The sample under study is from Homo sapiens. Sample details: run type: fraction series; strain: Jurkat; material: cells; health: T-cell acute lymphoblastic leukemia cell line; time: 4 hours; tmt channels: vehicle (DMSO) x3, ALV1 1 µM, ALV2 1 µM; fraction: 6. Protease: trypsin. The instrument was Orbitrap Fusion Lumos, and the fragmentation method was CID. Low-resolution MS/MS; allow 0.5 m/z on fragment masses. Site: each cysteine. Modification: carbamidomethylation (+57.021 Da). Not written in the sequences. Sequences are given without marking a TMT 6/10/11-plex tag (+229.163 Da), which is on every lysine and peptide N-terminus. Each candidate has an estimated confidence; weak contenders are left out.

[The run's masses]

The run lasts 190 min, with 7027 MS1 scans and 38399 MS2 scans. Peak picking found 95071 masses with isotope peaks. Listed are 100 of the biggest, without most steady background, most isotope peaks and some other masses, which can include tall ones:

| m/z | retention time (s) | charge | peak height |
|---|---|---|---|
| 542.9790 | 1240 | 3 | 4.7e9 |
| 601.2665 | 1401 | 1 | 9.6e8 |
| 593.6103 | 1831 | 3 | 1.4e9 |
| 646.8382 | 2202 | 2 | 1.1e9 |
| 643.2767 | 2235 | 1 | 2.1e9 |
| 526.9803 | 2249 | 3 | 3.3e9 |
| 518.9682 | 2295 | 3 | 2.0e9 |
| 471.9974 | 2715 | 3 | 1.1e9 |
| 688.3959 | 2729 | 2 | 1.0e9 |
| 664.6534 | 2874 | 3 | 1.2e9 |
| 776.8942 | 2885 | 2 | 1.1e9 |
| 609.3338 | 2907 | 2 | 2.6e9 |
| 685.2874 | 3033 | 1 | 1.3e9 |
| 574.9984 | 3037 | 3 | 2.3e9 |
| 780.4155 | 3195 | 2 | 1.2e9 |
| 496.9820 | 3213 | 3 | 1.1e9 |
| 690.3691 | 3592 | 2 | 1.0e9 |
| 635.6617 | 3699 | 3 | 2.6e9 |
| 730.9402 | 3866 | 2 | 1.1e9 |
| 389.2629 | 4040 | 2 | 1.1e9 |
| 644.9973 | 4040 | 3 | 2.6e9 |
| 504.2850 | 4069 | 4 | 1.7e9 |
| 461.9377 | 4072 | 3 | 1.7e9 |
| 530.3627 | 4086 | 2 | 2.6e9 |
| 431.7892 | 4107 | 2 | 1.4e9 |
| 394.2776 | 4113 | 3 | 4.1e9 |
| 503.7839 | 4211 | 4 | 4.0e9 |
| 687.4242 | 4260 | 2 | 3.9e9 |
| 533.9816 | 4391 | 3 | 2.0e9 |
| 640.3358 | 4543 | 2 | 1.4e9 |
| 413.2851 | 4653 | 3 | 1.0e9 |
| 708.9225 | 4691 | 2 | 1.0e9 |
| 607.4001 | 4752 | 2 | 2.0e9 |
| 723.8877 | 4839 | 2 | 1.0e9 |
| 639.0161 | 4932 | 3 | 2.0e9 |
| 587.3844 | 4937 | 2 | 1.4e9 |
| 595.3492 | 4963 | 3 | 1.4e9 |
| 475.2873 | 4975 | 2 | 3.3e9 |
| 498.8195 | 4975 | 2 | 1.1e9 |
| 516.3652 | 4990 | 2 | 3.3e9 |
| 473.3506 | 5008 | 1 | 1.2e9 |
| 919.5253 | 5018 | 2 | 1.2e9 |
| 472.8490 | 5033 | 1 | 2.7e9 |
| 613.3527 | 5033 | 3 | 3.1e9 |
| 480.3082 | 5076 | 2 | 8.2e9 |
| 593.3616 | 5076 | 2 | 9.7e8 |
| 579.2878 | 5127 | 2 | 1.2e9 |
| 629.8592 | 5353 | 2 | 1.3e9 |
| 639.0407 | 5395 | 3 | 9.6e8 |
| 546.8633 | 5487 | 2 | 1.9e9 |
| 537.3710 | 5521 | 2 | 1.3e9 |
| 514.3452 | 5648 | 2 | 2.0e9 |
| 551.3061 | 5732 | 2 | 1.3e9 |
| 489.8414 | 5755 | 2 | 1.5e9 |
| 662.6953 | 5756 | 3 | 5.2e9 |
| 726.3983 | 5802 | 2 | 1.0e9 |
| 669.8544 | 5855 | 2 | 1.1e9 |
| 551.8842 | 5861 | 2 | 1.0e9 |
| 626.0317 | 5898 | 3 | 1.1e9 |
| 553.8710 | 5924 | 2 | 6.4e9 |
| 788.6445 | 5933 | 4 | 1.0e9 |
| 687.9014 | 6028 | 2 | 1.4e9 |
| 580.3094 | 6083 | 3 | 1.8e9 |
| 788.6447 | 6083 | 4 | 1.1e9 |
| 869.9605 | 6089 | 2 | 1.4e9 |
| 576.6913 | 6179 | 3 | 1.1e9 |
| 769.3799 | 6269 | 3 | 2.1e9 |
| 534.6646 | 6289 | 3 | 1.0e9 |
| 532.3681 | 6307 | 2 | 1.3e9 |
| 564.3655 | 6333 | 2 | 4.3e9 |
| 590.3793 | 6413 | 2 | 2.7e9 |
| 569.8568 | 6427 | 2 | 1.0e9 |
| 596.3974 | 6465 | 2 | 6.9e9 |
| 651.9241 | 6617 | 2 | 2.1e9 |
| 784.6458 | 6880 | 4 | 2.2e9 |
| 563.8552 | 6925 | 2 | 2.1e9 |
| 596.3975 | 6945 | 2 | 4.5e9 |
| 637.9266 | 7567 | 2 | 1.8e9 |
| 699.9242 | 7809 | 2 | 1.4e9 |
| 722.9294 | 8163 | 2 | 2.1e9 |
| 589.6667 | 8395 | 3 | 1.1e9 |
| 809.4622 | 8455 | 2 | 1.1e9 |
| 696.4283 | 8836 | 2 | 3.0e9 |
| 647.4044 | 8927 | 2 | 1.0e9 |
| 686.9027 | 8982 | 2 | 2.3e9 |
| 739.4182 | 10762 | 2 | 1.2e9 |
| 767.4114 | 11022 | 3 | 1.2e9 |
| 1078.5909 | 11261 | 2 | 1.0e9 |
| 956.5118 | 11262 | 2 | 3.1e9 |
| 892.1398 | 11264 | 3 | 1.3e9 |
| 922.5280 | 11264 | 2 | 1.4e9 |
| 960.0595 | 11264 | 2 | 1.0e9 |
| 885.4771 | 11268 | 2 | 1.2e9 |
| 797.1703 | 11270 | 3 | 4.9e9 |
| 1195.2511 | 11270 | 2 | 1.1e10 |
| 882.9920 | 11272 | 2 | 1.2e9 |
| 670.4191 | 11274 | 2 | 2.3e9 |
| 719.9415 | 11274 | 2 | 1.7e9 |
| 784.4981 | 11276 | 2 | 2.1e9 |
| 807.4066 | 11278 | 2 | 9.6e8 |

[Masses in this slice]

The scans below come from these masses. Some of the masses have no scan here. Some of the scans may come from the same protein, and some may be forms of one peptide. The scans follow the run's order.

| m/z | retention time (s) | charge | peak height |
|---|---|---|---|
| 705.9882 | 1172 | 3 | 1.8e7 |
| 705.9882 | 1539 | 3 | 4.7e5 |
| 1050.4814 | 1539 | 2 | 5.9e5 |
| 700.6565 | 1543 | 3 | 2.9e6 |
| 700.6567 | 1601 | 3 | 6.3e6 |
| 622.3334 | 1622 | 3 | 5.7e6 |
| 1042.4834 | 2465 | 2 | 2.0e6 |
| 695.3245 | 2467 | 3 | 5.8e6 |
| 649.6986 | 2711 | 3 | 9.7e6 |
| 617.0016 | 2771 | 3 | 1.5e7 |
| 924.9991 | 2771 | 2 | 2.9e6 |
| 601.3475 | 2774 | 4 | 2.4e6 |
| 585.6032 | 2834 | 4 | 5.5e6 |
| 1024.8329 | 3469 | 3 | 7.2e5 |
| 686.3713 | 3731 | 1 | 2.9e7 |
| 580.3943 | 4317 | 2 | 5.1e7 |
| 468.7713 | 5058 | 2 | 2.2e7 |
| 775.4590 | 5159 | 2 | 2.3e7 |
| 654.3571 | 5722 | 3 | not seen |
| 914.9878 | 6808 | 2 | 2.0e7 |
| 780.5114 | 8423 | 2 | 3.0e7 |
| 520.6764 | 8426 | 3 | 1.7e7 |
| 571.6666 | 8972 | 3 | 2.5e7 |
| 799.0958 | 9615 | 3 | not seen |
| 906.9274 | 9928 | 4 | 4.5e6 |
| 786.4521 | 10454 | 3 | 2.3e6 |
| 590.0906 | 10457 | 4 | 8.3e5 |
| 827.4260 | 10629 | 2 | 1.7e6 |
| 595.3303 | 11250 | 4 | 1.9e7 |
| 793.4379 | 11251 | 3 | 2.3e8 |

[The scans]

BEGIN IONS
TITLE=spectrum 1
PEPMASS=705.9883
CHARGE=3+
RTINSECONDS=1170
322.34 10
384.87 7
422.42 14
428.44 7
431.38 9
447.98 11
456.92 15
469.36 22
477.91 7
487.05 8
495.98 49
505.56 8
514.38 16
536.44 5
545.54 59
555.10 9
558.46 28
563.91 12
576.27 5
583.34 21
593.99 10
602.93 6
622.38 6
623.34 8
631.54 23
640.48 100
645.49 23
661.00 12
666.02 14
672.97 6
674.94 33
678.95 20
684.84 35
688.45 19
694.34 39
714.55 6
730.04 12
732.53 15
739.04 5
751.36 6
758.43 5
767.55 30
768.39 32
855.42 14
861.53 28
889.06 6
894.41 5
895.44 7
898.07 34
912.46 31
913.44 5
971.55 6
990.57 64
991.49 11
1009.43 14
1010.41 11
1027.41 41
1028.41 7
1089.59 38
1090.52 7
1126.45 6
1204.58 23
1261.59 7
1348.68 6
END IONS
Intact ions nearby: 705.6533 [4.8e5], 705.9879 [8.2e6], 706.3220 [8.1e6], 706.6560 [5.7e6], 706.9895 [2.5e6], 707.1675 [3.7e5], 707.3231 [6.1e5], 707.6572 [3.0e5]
Fragment ions: 322.34 (y2), 384.87 (y6²⁺), 431.38 (b7²⁺), 456.92 (y8²⁺), 469.36 (y3), 495.98 (b8²⁺), 514.38 (y9²⁺), 536.44 (b9-H2O²⁺), 545.54 (b9²⁺), 558.46 (b4), 563.91 (y10²⁺), 583.34 (y4), 593.99 (b10-H2O²⁺), 602.93 (b10²⁺), 623.34 (y5-NH3), 631.54 (b11²⁺), 640.48 (y5), 645.49 (b5), 666.02 (b12-H2O²⁺), 674.94 (b12²⁺), 714.55 (b6-H2O), 730.04 (b13-H2O²⁺), 732.53 (b6), 739.04 (b13²⁺), 751.36 (y6-NH3), 758.43 (b14-H2O²⁺), 767.55 (b14²⁺), 768.39 (y6), 855.42 (y7), 861.53 (b7), 889.06 (b16-H2O²⁺), 894.41 (y8-H2O), 895.44 (y8-NH3), 898.07 (b16²⁺), 912.46 (y8), 913.44 (y8 isotope), 971.55 (b17²⁺), 990.57 (b8), 991.49 (b8 isotope), 1009.43 (y9-H2O), 1010.41 (y9-H2O isotope), 1027.41 (y9), 1028.41 (y9 isotope), 1089.59 (b9), 1090.52 (b9 isotope), 1126.45 (y10), 1204.58 (b10), 1261.59 (b11), 1348.68 (b12)
Proposed peptide: AGSISSEEVDGSQGNM[Oxidation]M[Oxidation]R
Estimated probability: 0.99
Not ruled out: none

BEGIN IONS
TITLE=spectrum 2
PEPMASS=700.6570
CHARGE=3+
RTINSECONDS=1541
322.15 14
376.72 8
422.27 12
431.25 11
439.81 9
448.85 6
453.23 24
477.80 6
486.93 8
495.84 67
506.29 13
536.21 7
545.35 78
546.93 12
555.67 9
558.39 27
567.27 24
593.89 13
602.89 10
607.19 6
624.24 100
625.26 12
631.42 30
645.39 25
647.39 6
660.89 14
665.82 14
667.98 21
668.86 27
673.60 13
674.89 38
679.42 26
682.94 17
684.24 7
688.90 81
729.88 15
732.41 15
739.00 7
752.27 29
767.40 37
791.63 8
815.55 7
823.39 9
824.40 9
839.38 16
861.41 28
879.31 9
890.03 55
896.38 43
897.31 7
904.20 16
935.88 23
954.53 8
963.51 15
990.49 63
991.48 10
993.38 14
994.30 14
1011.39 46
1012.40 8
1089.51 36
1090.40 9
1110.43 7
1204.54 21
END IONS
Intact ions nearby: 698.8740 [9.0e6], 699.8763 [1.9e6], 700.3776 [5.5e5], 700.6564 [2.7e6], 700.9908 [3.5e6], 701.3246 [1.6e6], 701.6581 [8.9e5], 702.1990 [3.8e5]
Relative to scan 1, this peptide measures about 15.99 Da lighter. Recurring here: scan 1's b9²⁺, b10, b10²⁺, b11²⁺, b12²⁺, b13²⁺, b14²⁺ and y2. Moved by the same mass, divided by the ion's charge: scan 1's b16²⁺ to 890.03, b17²⁺ to 963.51, y3 to 453.23, y4 to 567.27, y5 to 624.24.
Fragment ions: 322.15 (y2), 376.72 (y6²⁺), 448.85 (y8²⁺), 453.23 (y3), 495.84 (b8²⁺), 506.29 (y9²⁺), 536.21 (b9-H2O²⁺), 545.35 (b9²⁺), 555.67 (y10²⁺), 558.39 (b4), 567.27 (y4), 593.89 (b10-H2O²⁺), 602.89 (b10²⁺), 607.19 (y5-NH3), 624.24 (y5), 625.26 (y5 isotope), 631.42 (b11²⁺), 645.39 (b5), 665.82 (b12-H2O²⁺), 674.89 (b12²⁺), 729.88 (b13-H2O²⁺), 732.41 (b6), 739.00 (b13²⁺), 752.27 (y6), 767.40 (b14²⁺), 815.55 (b15-H2O²⁺), 824.40 (b15²⁺), 839.38 (y7), 861.41 (b7), 879.31 (y8-NH3), 890.03 (b16²⁺), 896.38 (y8), 897.31 (y8 isotope), 954.53 (b17-H2O²⁺), 963.51 (b17²⁺), 990.49 (b8), 991.48 (b8 isotope), 993.38 (y9-H2O), 1011.39 (y9), 1012.40 (y9 isotope), 1089.51 (b9), 1090.40 (b9 isotope), 1110.43 (y10), 1204.54 (b10)
Proposed peptide: AGSISSEEVDGSQGNMM[Oxidation]R
Estimated probability: 0.95
Not ruled out: AGSISSEEVDGSQGNM[Oxidation]MR, 0.05
The fragments leave the site open.

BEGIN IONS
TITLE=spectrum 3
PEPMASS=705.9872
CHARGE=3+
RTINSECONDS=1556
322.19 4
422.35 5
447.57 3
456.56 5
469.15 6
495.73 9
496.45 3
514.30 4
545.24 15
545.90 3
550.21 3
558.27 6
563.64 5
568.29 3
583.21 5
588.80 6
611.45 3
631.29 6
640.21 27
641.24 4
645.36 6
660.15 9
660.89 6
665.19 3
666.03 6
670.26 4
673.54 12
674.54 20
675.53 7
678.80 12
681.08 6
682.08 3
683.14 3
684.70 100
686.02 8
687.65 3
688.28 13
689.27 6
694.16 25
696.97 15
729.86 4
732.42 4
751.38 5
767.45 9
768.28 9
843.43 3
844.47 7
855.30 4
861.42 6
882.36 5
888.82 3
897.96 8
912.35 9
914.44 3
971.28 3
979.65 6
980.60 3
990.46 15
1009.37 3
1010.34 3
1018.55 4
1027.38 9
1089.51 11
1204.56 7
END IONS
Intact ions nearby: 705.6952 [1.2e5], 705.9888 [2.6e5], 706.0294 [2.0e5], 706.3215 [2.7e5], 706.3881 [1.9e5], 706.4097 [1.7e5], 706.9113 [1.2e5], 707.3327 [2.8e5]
Same precursor as scan 1, but 6 min later. Shared peaks include scan 1's y3, y4, y5, y6, y7, y8, y9 and y9²⁺.
Fragment ions: 322.19 (y2), 469.15 (y3), 495.73 (b8²⁺), 514.30 (y9²⁺), 545.24 (b9²⁺), 558.27 (b4), 583.21 (y4), 631.29 (b11²⁺), 640.21 (y5), 641.24 (y5 isotope), 645.36 (b5), 684.70 (y12-NH3²⁺), 732.42 (b6), 767.45 (b14²⁺), 768.28 (y6), 843.43 (b7-H2O), 855.30 (y7), 861.42 (b7), 897.96 (b16²⁺), 912.35 (y8), 990.46 (b8), 1009.37 (y9-H2O), 1010.34 (y9-NH3), 1027.38 (y9), 1089.51 (b9), 1204.56 (b10)
Proposed peptide: AGSISSEEVDGSQGNM[Oxidation]M[Oxidation]R
Estimated probability: 0.99
Not ruled out: none

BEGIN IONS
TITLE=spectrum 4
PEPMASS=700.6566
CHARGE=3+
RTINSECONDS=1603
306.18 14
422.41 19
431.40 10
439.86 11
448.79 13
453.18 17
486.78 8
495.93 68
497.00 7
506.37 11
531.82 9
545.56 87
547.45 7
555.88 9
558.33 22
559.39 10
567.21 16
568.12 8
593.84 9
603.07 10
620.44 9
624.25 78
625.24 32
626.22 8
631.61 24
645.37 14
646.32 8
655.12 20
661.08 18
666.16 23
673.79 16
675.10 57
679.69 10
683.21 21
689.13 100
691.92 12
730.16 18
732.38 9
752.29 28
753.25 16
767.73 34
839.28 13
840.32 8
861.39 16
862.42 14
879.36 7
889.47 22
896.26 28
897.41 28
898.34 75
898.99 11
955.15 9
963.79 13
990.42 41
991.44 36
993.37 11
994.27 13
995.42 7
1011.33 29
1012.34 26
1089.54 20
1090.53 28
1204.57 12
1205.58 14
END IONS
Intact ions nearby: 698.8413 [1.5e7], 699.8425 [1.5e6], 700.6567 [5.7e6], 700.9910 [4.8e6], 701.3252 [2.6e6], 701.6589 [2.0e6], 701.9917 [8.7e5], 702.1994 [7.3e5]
The same precursor as scan 2. A modification may sit on another residue here, which would move the fragments between the two sites. The peaks in common include that scan's y5, y6, y7, y8, y8²⁺, y9, y9²⁺ and y10²⁺.
Fragment ions: 306.18 (y2), 448.79 (y8²⁺), 453.18 (y3), 495.93 (b8²⁺), 506.37 (y9²⁺), 545.56 (b9²⁺), 547.45 (y10-NH3²⁺), 555.88 (y10²⁺), 558.33 (b4), 559.39 (b4 isotope), 567.21 (y4), 568.12 (y4 isotope), 593.84 (b10-H2O²⁺), 603.07 (b10²⁺), 620.44 (y11²⁺), 624.25 (y5), 625.24 (y5 isotope), 631.61 (b11²⁺), 645.37 (b5), 675.10 (b12²⁺), 732.38 (b6), 752.29 (y6), 753.25 (y6 isotope), 767.73 (b14²⁺), 839.28 (y7), 840.32 (y7 isotope), 861.39 (b7), 879.36 (y8-NH3), 896.26 (y8), 898.34 (b16²⁺), 990.42 (b8), 993.37 (y9-H2O), 1011.33 (y9), 1089.54 (b9), 1204.57 (b10)
Proposed peptide: AGSISSEEVDGSQGNM[Oxidation]MR
Estimated probability: 0.75
Not ruled out: AGSISSEEVDGSQGNMM[Oxidation]R, 0.20
The fragments leave the site open.

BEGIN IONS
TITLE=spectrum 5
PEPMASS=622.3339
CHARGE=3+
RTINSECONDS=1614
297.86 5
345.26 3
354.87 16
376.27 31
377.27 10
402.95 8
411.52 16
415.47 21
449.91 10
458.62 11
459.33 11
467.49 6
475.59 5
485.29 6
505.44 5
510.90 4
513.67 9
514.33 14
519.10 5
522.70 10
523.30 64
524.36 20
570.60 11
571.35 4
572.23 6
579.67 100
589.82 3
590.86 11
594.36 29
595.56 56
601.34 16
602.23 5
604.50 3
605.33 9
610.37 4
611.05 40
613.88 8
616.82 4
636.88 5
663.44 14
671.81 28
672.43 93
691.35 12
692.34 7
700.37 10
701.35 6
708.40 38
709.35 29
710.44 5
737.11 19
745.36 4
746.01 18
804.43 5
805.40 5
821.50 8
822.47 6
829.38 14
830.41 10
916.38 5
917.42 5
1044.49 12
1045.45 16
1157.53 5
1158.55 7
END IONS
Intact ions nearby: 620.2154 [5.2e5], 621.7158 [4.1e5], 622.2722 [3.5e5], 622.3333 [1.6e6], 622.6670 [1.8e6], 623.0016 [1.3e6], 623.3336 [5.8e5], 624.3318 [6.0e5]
Fragment ions: 297.86 (y3²⁺), 354.87 (y4²⁺), 376.27 (y1), 377.27 (y1 isotope), 411.52 (y5²⁺), 415.47 (b6²⁺), 449.91 (b7-H2O²⁺), 458.62 (b7²⁺), 485.29 (b3), 522.70 (b8²⁺), 523.30 (y2), 524.36 (y2 isotope), 572.23 (b4), 579.67 (b9²⁺), 594.36 (y3), 671.81 (b11²⁺), 691.35 (y4-NH3 or y10²⁺), 700.37 (b5), 708.40 (y4), 745.36 (b12²⁺), 804.43 (y5-NH3), 821.50 (y5), 829.38 (b6), 916.38 (b7), 1044.49 (b8), 1157.53 (b9)
Proposed peptide: GPTSQESQLNAM[Oxidation]K
Estimated probability: 0.99
Not ruled out: none

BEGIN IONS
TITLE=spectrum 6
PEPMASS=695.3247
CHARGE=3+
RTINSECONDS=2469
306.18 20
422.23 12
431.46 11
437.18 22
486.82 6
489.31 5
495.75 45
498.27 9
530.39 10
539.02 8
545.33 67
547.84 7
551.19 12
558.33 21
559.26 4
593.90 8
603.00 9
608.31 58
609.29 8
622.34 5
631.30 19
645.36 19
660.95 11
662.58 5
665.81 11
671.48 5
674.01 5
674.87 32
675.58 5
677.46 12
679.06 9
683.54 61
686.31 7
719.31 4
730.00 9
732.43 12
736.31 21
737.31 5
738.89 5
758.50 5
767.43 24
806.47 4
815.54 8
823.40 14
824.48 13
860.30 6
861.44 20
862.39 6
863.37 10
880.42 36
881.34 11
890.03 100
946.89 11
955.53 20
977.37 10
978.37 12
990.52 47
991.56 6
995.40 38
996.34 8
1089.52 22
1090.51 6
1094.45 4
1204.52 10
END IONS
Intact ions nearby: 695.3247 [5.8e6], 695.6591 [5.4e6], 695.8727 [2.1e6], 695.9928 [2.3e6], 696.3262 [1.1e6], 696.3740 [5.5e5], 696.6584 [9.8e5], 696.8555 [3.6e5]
Against scan 2, this peptide measures about 16.00 Da lighter. Shared peaks include scan 2's b9²⁺, b10, b10²⁺, b11²⁺, b12²⁺, b13²⁺, b14²⁺ and b16²⁺. Moved by the same mass, divided by the ion's charge: scan 2's b17²⁺ to 955.53, y2 to 306.18, y3 to 437.18, y4 to 551.19, y5 to 608.31.
Fragment ions: 306.18 (y2), 437.18 (y3), 489.31 (y9-H2O²⁺), 495.75 (b8²⁺), 498.27 (y9²⁺), 530.39 (a4), 545.33 (b9²⁺), 547.84 (y10²⁺), 551.19 (y4), 558.33 (b4), 559.26 (b4 isotope), 593.90 (b10-H2O²⁺), 603.00 (b10²⁺), 608.31 (y5), 609.29 (y5 isotope), 622.34 (b11-H2O²⁺), 631.30 (b11²⁺), 645.36 (b5), 665.81 (b12-H2O²⁺), 674.87 (b12²⁺), 719.31 (y6-NH3), 730.00 (b13-H2O²⁺), 732.43 (b6), 736.31 (y6), 737.31 (y6 isotope), 738.89 (b13²⁺), 758.50 (b14-H2O²⁺), 767.43 (b14²⁺), 815.54 (b15-H2O²⁺), 823.40 (y7), 861.44 (b7), 863.37 (y8-NH3), 880.42 (y8), 881.34 (y8 isotope), 890.03 (b16²⁺), 955.53 (b17²⁺), 977.37 (y9-H2O), 978.37 (y9-NH3), 990.52 (b8), 991.56 (b8 isotope), 995.40 (y9), 996.34 (y9 isotope), 1089.52 (b9), 1090.51 (b9 isotope), 1094.45 (y10), 1204.52 (b10)
Proposed peptide: AGSISSEEVDGSQGNMMR
Estimated probability: 0.99
Not ruled out: none

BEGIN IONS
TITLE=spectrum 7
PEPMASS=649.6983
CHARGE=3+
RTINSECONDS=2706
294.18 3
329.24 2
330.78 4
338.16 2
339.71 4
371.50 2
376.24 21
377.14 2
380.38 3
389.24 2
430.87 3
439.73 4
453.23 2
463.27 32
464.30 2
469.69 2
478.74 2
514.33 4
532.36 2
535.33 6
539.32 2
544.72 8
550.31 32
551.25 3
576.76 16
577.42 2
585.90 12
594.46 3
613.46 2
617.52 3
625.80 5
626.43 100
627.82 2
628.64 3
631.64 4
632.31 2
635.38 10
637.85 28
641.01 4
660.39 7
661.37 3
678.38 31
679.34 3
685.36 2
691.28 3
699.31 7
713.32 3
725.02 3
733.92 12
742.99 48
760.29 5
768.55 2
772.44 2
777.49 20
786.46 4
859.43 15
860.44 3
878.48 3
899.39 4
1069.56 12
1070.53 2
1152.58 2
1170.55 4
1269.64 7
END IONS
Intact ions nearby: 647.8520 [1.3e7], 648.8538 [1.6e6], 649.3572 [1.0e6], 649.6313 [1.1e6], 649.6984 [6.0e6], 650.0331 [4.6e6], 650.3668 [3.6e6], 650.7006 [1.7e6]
Fragment ions: 339.71 (y4²⁺), 376.24 (y1), 377.14 (y1 isotope), 389.24 (y5²⁺), 439.73 (y6²⁺), 463.27 (y2), 464.30 (y2 isotope), 469.69 (b7-H2O²⁺), 478.74 (b7²⁺), 535.33 (b8²⁺), 539.32 (b3-H2O), 544.72 (y8²⁺), 550.31 (y3), 551.25 (y3 isotope), 576.76 (b9-H2O²⁺), 585.90 (b9²⁺), 626.43 (b10-H2O²⁺), 635.38 (b10²⁺), 660.39 (y4-H2O), 678.38 (y4), 679.34 (y4 isotope), 685.36 (b4), 699.31 (b11²⁺), 733.92 (b12-H2O²⁺), 742.99 (b12²⁺), 772.44 (b5), 777.49 (y5), 786.46 (b13²⁺), 859.43 (b6), 878.48 (y6), 1069.56 (b8), 1070.53 (b8 isotope), 1152.58 (b9-H2O), 1170.55 (b9), 1269.64 (b10)
Proposed peptide: PETQSSPITVQSSK
Estimated probability: 0.99
Not ruled out: none

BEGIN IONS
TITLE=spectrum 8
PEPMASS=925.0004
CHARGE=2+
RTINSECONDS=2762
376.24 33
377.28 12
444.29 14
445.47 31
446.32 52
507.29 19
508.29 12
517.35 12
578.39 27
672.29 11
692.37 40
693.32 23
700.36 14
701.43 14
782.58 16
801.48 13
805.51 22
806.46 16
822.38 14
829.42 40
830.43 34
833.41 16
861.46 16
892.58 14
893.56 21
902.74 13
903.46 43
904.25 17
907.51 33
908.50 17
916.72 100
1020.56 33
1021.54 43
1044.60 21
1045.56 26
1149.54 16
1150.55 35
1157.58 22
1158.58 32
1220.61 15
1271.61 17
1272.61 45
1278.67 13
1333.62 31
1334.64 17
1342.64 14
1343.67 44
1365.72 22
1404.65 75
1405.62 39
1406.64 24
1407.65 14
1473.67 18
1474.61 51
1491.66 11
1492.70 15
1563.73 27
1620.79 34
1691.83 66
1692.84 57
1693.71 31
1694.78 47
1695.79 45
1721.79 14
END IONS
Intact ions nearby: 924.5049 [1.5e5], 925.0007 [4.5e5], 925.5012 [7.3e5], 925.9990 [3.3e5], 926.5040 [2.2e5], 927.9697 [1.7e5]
Compared with scan 5, this peptide measures about 15.99 Da lighter. The peaks in common include that scan's b5, b6, b8, b9 and y1. Moved by the same mass: scan 5's y2 to 507.29, y3 to 578.39, y4 to 692.37, y5 to 805.51.
Fragment ions: 376.24 (y1), 377.28 (y1 isotope), 507.29 (y2), 578.39 (y3), 672.29 (a5), 692.37 (y4), 693.32 (y4 isotope), 700.36 (b5), 805.51 (y5), 829.42 (b6), 1020.56 (y7), 1044.60 (b8), 1149.54 (y8), 1157.58 (b9), 1271.61 (b10), 1342.64 (b11), 1473.67 (b12)
Proposed peptide: GPTSQESQLNAMK
Estimated probability: 0.99
Not ruled out: none

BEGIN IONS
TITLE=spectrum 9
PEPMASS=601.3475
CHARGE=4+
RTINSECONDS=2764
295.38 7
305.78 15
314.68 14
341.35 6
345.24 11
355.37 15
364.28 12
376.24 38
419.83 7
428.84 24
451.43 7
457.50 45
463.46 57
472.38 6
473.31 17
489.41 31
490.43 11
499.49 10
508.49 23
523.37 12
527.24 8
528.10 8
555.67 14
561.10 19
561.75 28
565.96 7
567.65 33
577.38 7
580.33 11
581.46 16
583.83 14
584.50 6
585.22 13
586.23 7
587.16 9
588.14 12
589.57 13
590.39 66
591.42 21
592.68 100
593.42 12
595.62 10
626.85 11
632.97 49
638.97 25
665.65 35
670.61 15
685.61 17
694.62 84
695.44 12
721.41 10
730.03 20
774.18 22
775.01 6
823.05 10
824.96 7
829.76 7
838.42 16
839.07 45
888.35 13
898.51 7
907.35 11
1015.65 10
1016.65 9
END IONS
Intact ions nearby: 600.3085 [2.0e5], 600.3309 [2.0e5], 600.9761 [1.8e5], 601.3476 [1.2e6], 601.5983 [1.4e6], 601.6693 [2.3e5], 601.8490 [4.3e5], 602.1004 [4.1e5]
Fragment ions: 314.68 (b3²⁺), 364.28 (b4²⁺), 376.24 (y1), 428.84 (b5²⁺), 463.46 (b8³⁺), 489.41 (y2), 490.43 (y2 isotope), 508.49 (y7²⁺), 527.24 (b2), 567.65 (b11³⁺), 590.39 (y3), 591.42 (y3 isotope), 592.68 (y12³⁺), 694.62 (b8²⁺), 774.18 (y10²⁺), 838.42 (b5-H2O or y11²⁺), 888.35 (y12²⁺), 907.35 (b12²⁺), 1015.65 (y7)
Proposed peptide: CHTVESSKPNTLTLK
Estimated probability: 0.99
Not ruled out: none

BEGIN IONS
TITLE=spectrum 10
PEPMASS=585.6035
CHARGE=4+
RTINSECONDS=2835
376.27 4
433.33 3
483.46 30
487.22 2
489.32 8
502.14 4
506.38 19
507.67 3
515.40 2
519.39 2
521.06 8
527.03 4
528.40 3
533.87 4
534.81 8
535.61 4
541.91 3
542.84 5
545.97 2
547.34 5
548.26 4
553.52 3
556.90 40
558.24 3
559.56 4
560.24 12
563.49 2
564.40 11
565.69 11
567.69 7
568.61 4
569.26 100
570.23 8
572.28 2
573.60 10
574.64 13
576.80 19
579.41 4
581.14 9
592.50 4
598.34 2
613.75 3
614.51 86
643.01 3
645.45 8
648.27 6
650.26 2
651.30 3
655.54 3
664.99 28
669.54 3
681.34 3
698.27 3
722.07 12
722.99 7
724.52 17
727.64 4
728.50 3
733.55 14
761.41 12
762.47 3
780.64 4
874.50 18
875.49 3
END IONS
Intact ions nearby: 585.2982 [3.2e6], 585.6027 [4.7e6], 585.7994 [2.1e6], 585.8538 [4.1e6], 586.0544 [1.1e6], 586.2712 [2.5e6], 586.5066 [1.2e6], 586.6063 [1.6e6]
Fragment ions: 376.27 (y1), 506.38 (b7²⁺), 547.34 (b3), 556.90 (b8²⁺), 581.14 (precursor-H2O⁴⁺), 614.51 (y7²⁺), 645.45 (y4), 648.27 (b4), 664.99 (y8²⁺), 724.52 (y9-H2O²⁺), 733.55 (y9²⁺), 761.41 (b5), 762.47 (b5 isotope), 874.50 (b6), 875.49 (b6 isotope)
Proposed peptide: STETILHTPQKPTAK
Estimated probability: 0.99
Not ruled out: none

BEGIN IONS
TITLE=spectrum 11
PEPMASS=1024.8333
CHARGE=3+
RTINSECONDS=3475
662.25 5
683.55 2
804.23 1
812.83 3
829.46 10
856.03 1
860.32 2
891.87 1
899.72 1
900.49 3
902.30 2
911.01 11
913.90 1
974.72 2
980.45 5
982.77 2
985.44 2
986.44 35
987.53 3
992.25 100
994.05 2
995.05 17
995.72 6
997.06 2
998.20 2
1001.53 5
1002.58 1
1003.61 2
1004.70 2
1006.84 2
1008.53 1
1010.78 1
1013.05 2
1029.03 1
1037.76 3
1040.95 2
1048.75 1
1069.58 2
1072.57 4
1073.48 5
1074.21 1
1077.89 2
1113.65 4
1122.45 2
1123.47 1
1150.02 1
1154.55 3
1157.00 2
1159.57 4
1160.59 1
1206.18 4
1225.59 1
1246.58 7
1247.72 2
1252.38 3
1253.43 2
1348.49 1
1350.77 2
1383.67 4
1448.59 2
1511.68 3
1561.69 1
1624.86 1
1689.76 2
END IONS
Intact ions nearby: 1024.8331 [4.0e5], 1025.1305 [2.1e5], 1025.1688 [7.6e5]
Fragment ions: 662.25 (b4), 812.83 (y16²⁺), 829.46 (y8), 900.49 (y9), 911.01 (y18²⁺), 986.44 (b8-H3PO4), 992.25 (precursor-H3PO4³⁺), 995.05 (y20²⁺), 1001.53 (y10), 1002.58 (y10 isotope), 1069.58 (y21-H2O²⁺), 1072.57 (y11), 1073.48 (b20-H3PO4²⁺), 1113.65 (b20-H2O²⁺), 1154.55 (b10-H3PO4), 1159.57 (y12), 1160.59 (y12 isotope), 1246.58 (y13), 1247.72 (y13 isotope), 1252.38 (b10), 1253.43 (b10 isotope), 1350.77 (b12-H3PO4), 1383.67 (y14), 1448.59 (b12), 1511.68 (y15), 1689.76 (b14)
Proposed peptide: ESSEPTGS[Phospho]PAPVIQHSSATAPSNGLSVR
Estimated probability: 0.85
Not ruled out: none

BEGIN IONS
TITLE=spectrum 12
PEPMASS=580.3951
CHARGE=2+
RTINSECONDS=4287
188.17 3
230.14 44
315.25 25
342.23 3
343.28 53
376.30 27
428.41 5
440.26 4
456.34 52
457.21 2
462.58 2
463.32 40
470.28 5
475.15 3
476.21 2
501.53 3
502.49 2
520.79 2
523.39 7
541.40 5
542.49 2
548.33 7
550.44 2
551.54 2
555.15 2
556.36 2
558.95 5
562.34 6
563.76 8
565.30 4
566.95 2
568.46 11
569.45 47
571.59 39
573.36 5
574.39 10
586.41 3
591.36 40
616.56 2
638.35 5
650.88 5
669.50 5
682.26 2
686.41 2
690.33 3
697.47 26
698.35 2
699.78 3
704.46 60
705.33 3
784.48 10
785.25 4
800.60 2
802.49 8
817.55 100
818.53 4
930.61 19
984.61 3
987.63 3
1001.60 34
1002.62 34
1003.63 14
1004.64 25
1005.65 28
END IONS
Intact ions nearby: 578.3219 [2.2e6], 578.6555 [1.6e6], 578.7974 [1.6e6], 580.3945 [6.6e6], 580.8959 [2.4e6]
Fragment ions: no assignments
Proposed peptide: unidentified

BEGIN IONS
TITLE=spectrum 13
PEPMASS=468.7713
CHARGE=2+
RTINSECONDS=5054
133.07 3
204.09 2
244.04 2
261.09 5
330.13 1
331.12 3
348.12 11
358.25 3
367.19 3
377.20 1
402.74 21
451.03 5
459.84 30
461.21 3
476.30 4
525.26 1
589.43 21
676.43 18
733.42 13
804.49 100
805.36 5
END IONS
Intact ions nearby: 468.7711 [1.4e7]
Fragment ions: 133.07 (y1), 204.09 (y2), 244.04 (y3-NH3), 261.09 (y3), 330.13 (y4-H2O), 331.12 (y4-NH3), 348.12 (y4), 377.20 (b1), 459.84 (precursor-H2O²⁺), 461.21 (y5), 476.30 (b2), 589.43 (b3), 676.43 (b4), 733.42 (b5), 804.49 (b6), 805.36 (b6 isotope)
Proposed peptide: FVLSGAN
Estimated probability: 0.99
Not ruled out: none

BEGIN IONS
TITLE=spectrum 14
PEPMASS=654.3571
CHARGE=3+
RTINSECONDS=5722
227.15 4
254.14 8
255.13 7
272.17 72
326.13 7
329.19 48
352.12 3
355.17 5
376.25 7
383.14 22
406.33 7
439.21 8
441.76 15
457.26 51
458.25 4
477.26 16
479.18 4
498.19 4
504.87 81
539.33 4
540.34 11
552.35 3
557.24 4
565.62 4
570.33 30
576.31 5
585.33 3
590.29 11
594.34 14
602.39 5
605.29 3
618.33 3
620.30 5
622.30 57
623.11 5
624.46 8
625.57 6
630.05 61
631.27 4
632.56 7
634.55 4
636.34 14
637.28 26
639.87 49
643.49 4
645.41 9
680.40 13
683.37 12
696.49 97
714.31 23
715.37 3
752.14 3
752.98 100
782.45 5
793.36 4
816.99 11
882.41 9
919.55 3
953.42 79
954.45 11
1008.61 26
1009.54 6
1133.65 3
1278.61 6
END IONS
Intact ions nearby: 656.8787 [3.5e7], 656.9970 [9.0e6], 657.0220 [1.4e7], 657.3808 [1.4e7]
Fragment ions: 329.19 (y3), 441.76 (b6²⁺), 457.26 (y4), 458.25 (y4 isotope), 477.26 (b7²⁺), 504.87 (y9²⁺), 540.34 (y10²⁺), 552.35 (y5-H2O), 557.24 (a3), 570.33 (y5), 585.33 (b3), 590.29 (b9²⁺), 624.46 (y12²⁺), 639.87 (b10²⁺), 683.37 (y6), 696.49 (b11²⁺), 714.31 (b4), 715.37 (b4 isotope), 752.98 (b12²⁺), 782.45 (y7), 816.99 (b13²⁺), 882.41 (b6), 953.42 (b7), 954.45 (b7 isotope), 1008.61 (y9), 1009.54 (y9 isotope), 1133.65 (y11-NH3), 1278.61 (b10)
Proposed peptide: EPEEPAAPEVLLQPGR
Estimated probability: 0.98
Not ruled out: none

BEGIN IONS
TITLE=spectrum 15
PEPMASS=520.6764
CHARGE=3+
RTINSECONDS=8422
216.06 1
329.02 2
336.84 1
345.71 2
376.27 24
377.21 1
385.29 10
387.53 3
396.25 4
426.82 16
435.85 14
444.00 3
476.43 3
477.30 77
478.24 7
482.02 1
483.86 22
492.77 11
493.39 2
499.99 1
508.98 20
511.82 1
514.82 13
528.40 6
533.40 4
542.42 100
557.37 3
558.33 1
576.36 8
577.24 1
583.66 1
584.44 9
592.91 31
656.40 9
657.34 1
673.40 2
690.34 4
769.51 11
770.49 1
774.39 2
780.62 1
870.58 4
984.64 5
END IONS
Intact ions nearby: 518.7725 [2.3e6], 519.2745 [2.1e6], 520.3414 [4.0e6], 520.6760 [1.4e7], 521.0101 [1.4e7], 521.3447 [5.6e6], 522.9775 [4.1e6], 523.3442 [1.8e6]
Fragment ions: 345.71 (y4²⁺), 376.27 (y1), 377.21 (y1 isotope), 385.29 (b5²⁺), 396.25 (y5²⁺), 426.82 (b6-H2O²⁺), 435.85 (b6²⁺), 444.00 (y6-H2O²⁺), 477.30 (y2), 478.24 (y2 isotope), 483.86 (b7-H2O²⁺), 492.77 (b7²⁺), 514.82 (precursor-H2O³⁺), 533.40 (b8-H2O²⁺), 542.42 (b8²⁺), 557.37 (b3), 576.36 (y3), 577.24 (y3 isotope), 592.91 (b9²⁺), 656.40 (b4), 657.34 (b4 isotope), 690.34 (y4), 769.51 (b5), 770.49 (b5 isotope), 870.58 (b6), 984.64 (b7)
Proposed peptide: TLIVLTNVTK
Estimated probability: 0.99
Not ruled out: none

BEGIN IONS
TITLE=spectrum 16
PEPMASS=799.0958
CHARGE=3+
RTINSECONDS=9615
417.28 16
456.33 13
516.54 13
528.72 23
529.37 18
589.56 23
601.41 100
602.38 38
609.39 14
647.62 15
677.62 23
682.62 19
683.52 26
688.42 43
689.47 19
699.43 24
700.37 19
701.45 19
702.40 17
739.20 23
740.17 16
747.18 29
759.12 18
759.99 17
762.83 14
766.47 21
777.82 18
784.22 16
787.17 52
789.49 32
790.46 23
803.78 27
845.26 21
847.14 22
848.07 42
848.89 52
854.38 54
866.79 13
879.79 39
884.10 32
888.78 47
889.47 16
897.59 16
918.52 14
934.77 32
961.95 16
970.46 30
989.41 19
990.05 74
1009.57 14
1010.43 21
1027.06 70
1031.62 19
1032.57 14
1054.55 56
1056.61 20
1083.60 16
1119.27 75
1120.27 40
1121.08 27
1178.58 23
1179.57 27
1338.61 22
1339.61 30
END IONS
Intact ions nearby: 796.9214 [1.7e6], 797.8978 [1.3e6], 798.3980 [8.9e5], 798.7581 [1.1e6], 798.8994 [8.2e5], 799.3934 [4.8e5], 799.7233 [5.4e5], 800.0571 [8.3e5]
Fragment ions: 528.72 (y9²⁺), 601.41 (y4), 602.38 (y4 isotope), 682.62 (y11²⁺), 688.42 (y5), 689.47 (y5 isotope), 739.20 (y12²⁺), 789.49 (y6), 854.38 (b14²⁺), 1010.43 (b18²⁺ or y18²⁺), 1056.61 (y9), 1179.57 (b9), 1339.61 (b10)
Proposed peptide: FVLSGAN[Deamidated]IM[Oxidation]CPGLTSPGAK
Estimated probability: 0.50
Not ruled out: none

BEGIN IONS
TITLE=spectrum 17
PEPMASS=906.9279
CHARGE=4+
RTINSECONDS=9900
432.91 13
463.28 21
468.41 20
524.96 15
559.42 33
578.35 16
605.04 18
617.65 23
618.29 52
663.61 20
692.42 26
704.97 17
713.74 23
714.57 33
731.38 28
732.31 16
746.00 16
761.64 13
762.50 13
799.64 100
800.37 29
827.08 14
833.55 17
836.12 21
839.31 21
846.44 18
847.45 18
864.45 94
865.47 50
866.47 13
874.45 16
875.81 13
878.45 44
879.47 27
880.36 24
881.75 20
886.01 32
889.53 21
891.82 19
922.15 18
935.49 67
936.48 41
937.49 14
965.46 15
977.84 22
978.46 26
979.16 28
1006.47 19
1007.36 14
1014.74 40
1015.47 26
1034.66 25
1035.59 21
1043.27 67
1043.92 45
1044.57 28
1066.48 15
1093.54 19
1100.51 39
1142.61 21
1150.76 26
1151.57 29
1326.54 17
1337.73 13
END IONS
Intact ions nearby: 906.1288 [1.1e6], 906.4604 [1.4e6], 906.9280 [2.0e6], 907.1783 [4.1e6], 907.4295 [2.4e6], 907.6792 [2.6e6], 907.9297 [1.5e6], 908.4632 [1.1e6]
Fragment ions: 432.91 (y6²⁺), 463.28 (y2), 468.41 (y7²⁺), 578.35 (y3), 618.29 (b4), 692.42 (y4), 731.38 (b5), 732.31 (b5 isotope), 836.12 (y15²⁺), 846.44 (y6-H2O), 847.45 (y6-NH3), 864.45 (y6), 865.47 (y6 isotope), 878.45 (b6), 879.47 (b6 isotope), 935.49 (y7), 936.48 (y7 isotope), 965.46 (b7), 978.46 (b16²⁺), 1006.47 (y8), 1007.36 (y8 isotope), 1014.74 (y18²⁺), 1043.27 (y19²⁺), 1043.92 (b17²⁺), 1066.48 (b8), 1093.54 (y9), 1100.51 (y20²⁺), 1150.76 (y21²⁺)
Proposed peptide: GSDELFSTCVTNGPFIMSSNSASAAN[Deamidated]GNDSK
Estimated probability: 0.95
Not ruled out: none

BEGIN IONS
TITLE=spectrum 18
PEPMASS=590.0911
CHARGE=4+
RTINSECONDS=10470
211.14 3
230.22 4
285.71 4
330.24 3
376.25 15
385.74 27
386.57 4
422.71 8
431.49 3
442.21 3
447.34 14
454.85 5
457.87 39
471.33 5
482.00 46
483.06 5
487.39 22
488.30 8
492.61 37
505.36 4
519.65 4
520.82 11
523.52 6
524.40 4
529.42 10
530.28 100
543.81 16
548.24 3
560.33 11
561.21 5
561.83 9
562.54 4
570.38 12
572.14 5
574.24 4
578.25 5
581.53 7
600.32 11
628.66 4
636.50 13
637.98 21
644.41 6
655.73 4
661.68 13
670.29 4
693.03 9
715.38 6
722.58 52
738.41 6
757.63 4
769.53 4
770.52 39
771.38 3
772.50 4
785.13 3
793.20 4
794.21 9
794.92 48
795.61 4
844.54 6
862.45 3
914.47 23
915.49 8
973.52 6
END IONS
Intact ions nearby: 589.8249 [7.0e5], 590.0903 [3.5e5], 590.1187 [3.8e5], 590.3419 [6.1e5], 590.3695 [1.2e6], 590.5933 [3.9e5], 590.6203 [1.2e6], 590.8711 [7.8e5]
Fragment ions: 376.25 (y1), 422.71 (b6²⁺), 457.87 (y5²⁺), 487.39 (b7²⁺ or a3), 543.81 (b8²⁺), 636.50 (y6²⁺), 644.41 (b4), 670.29 (y3), 693.03 (y7²⁺), 715.38 (b5), 722.58 (b9²⁺), 757.63 (y8²⁺), 914.47 (y5), 915.49 (y5 isotope), 973.52 (b7)
Proposed peptide: LTAEAEELKPFFM[Oxidation]K
Estimated probability: 0.99
Not ruled out: none

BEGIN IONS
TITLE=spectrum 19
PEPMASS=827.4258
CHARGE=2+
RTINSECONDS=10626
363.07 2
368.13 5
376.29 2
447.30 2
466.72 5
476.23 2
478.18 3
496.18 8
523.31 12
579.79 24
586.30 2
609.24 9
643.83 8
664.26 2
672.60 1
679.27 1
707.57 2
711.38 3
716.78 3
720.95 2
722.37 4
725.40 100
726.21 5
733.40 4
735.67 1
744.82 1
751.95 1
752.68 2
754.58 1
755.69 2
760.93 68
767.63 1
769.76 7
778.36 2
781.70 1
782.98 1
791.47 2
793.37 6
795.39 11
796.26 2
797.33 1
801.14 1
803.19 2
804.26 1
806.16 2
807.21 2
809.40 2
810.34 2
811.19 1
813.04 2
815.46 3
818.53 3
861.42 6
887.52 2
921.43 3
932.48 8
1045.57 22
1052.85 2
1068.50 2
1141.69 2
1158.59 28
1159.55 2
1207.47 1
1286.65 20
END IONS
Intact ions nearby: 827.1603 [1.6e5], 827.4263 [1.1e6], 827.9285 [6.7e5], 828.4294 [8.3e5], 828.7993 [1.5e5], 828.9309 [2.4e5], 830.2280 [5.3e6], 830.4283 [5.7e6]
Fragment ions: 368.13 (y3), 478.18 (y4-H2O), 496.18 (y4), 586.30 (b3), 609.24 (y5), 722.37 (y6), 733.40 (b4), 793.37 (y7), 818.53 (precursor-H2O²⁺), 861.42 (b5), 921.43 (y8), 932.48 (b6), 1045.57 (b7), 1141.69 (b8-NH3), 1158.59 (b8), 1159.55 (b8 isotope), 1286.65 (b9)
Proposed peptide: NNQFQALLQYAD
Estimated probability: 0.99
Not ruled out: none

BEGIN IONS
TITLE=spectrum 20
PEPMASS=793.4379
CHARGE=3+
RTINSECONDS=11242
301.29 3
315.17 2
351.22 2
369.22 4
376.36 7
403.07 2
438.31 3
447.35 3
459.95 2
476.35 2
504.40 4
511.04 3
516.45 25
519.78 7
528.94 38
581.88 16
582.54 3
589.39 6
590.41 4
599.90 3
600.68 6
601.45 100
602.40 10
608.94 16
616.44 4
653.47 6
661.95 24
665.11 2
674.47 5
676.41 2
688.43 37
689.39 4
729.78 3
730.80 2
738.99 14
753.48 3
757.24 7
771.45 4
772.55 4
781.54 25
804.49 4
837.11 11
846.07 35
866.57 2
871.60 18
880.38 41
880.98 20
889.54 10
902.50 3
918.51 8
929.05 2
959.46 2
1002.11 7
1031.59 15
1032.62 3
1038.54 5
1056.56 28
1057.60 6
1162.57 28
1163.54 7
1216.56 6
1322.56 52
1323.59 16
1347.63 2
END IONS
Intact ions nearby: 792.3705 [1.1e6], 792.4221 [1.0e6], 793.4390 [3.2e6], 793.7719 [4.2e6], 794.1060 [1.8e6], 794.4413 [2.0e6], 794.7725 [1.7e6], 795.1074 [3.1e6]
Relative to scan 13, the neutral mass is about 1441.76 Da heavier. The peaks in common include scan 13's b2, b3, b4 and b6.
Fragment ions: 301.29 (y4²⁺), 376.36 (y1), 447.35 (y2), 476.35 (b2), 504.40 (y3), 516.45 (b8²⁺), 528.94 (y9²⁺), 581.88 (b9²⁺), 589.39 (b3), 601.45 (y4), 602.40 (y4 isotope), 608.94 (y10²⁺), 661.95 (b10²⁺), 674.47 (y11²⁺), 676.41 (b4), 688.43 (y5), 689.39 (y5 isotope), 738.99 (b12²⁺), 771.45 (y6-H2O), 804.49 (b6), 837.11 (b14-H2O²⁺), 846.07 (b14²⁺), 880.38 (b15-H2O²⁺), 889.54 (b15²⁺), 902.50 (y7), 918.51 (b7), 959.46 (y8), 1031.59 (b8), 1032.62 (b8 isotope), 1056.56 (y9), 1057.60 (y9 isotope), 1162.57 (b9), 1163.54 (b9 isotope), 1216.56 (y10), 1322.56 (b10), 1323.59 (b10 isotope), 1347.63 (y11)
Proposed peptide: FVLSGANIMCPGLTSPGAK
Estimated probability: 0.99
Not ruled out: none

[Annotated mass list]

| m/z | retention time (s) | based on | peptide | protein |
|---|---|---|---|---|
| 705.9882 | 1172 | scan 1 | AGSISSEEVDGSQGNM[Oxidation]M[Oxidation]R | BOD1L1 |
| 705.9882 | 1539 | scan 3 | AGSISSEEVDGSQGNM[Oxidation]M[Oxidation]R | BOD1L1 |
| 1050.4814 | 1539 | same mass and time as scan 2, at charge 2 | AGSISSEEVDGSQGNMM[Oxidation]R (site uncertain) | BOD1L1 |
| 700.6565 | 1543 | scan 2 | AGSISSEEVDGSQGNMM[Oxidation]R (site uncertain) | BOD1L1 |
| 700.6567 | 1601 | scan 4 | AGSISSEEVDGSQGNM[Oxidation]MR (site uncertain) | BOD1L1 |
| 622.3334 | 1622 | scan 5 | GPTSQESQLNAM[Oxidation]K | INTS12 |
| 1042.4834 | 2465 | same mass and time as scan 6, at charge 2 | AGSISSEEVDGSQGNMMR | BOD1L1 |
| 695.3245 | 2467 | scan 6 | AGSISSEEVDGSQGNMMR | BOD1L1 |
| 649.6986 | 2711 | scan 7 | PETQSSPITVQSSK | INTS12 |
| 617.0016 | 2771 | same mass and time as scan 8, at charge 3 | GPTSQESQLNAMK | INTS12 |
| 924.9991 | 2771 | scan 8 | GPTSQESQLNAMK | INTS12 |
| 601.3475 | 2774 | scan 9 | CHTVESSKPNTLTLK | MOSPD2 |
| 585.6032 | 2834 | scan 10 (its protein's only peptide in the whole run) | STETILHTPQKPTAK | SPIDR (rests on one peptide) |
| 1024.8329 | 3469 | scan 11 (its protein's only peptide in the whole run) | ESSEPTGS[Phospho]PAPVIQHSSATAPSNGLSVR | ATF7 (rests on one peptide) |
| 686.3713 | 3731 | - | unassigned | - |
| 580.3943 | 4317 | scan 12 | unassigned | - |
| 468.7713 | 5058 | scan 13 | FVLSGAN | MCTS1 (or a close relative) |
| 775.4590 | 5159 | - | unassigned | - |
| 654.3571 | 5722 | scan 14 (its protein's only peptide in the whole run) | EPEEPAAPEVLLQPGR | DENND11 (rests on one peptide) |
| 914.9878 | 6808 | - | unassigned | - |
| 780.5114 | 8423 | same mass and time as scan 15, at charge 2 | TLIVLTNVTK | MOSPD2 |
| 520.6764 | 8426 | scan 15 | TLIVLTNVTK | MOSPD2 |
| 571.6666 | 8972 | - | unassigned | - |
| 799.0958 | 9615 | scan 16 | FVLSGAN[Deamidated]IM[Oxidation]CPGLTSPGAK (uncertain) | MCTS1 (or a close relative), if the peptide is right |
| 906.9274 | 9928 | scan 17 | GSDELFSTCVTNGPFIMSSNSASAAN[Deamidated]GNDSK | PTBP1 |
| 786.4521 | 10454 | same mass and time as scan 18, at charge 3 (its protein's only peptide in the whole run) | LTAEAEELKPFFM[Oxidation]K | SOAT1 (rests on one peptide) |
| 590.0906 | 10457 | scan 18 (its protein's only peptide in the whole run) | LTAEAEELKPFFM[Oxidation]K | SOAT1 (rests on one peptide) |
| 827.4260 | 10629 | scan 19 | NNQFQALLQYAD | PTBP1 (or a close relative) |
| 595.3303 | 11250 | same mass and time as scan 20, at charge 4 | FVLSGANIMCPGLTSPGAK | MCTS1 (or a close relative) |
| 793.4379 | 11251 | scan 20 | FVLSGANIMCPGLTSPGAK | MCTS1 (or a close relative) |

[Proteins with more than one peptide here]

- Scans 5, 7 and 8: 2 peptides of Integrator complex subunit 12 (INTS12, Q96CB8). These scans cover residues 123-136 and 434-446 of its 462 residues.
- Scans 9 and 15: 2 peptides of Motile sperm domain-containing protein 2 (MOSPD2, Q8NHP6). These scans cover residues 348-357 and 442-456 of its 518 residues.
- Scans 13 and 20: 2 peptides of Malignant T-cell-amplified sequence 1 (MCTS1, Q9ULC4). These scans cover residues 104-122 of its 181 residues. Each could also come from a close relative. Scan 16 may belong here too.
- Scans 17 and 19: 2 peptides of Polypyrimidine tract-binding protein 1 (PTBP1, P26599). These scans cover residues 15-45 and 219-230 of its 557 residues. 1 of the peptides could also come from a close relative.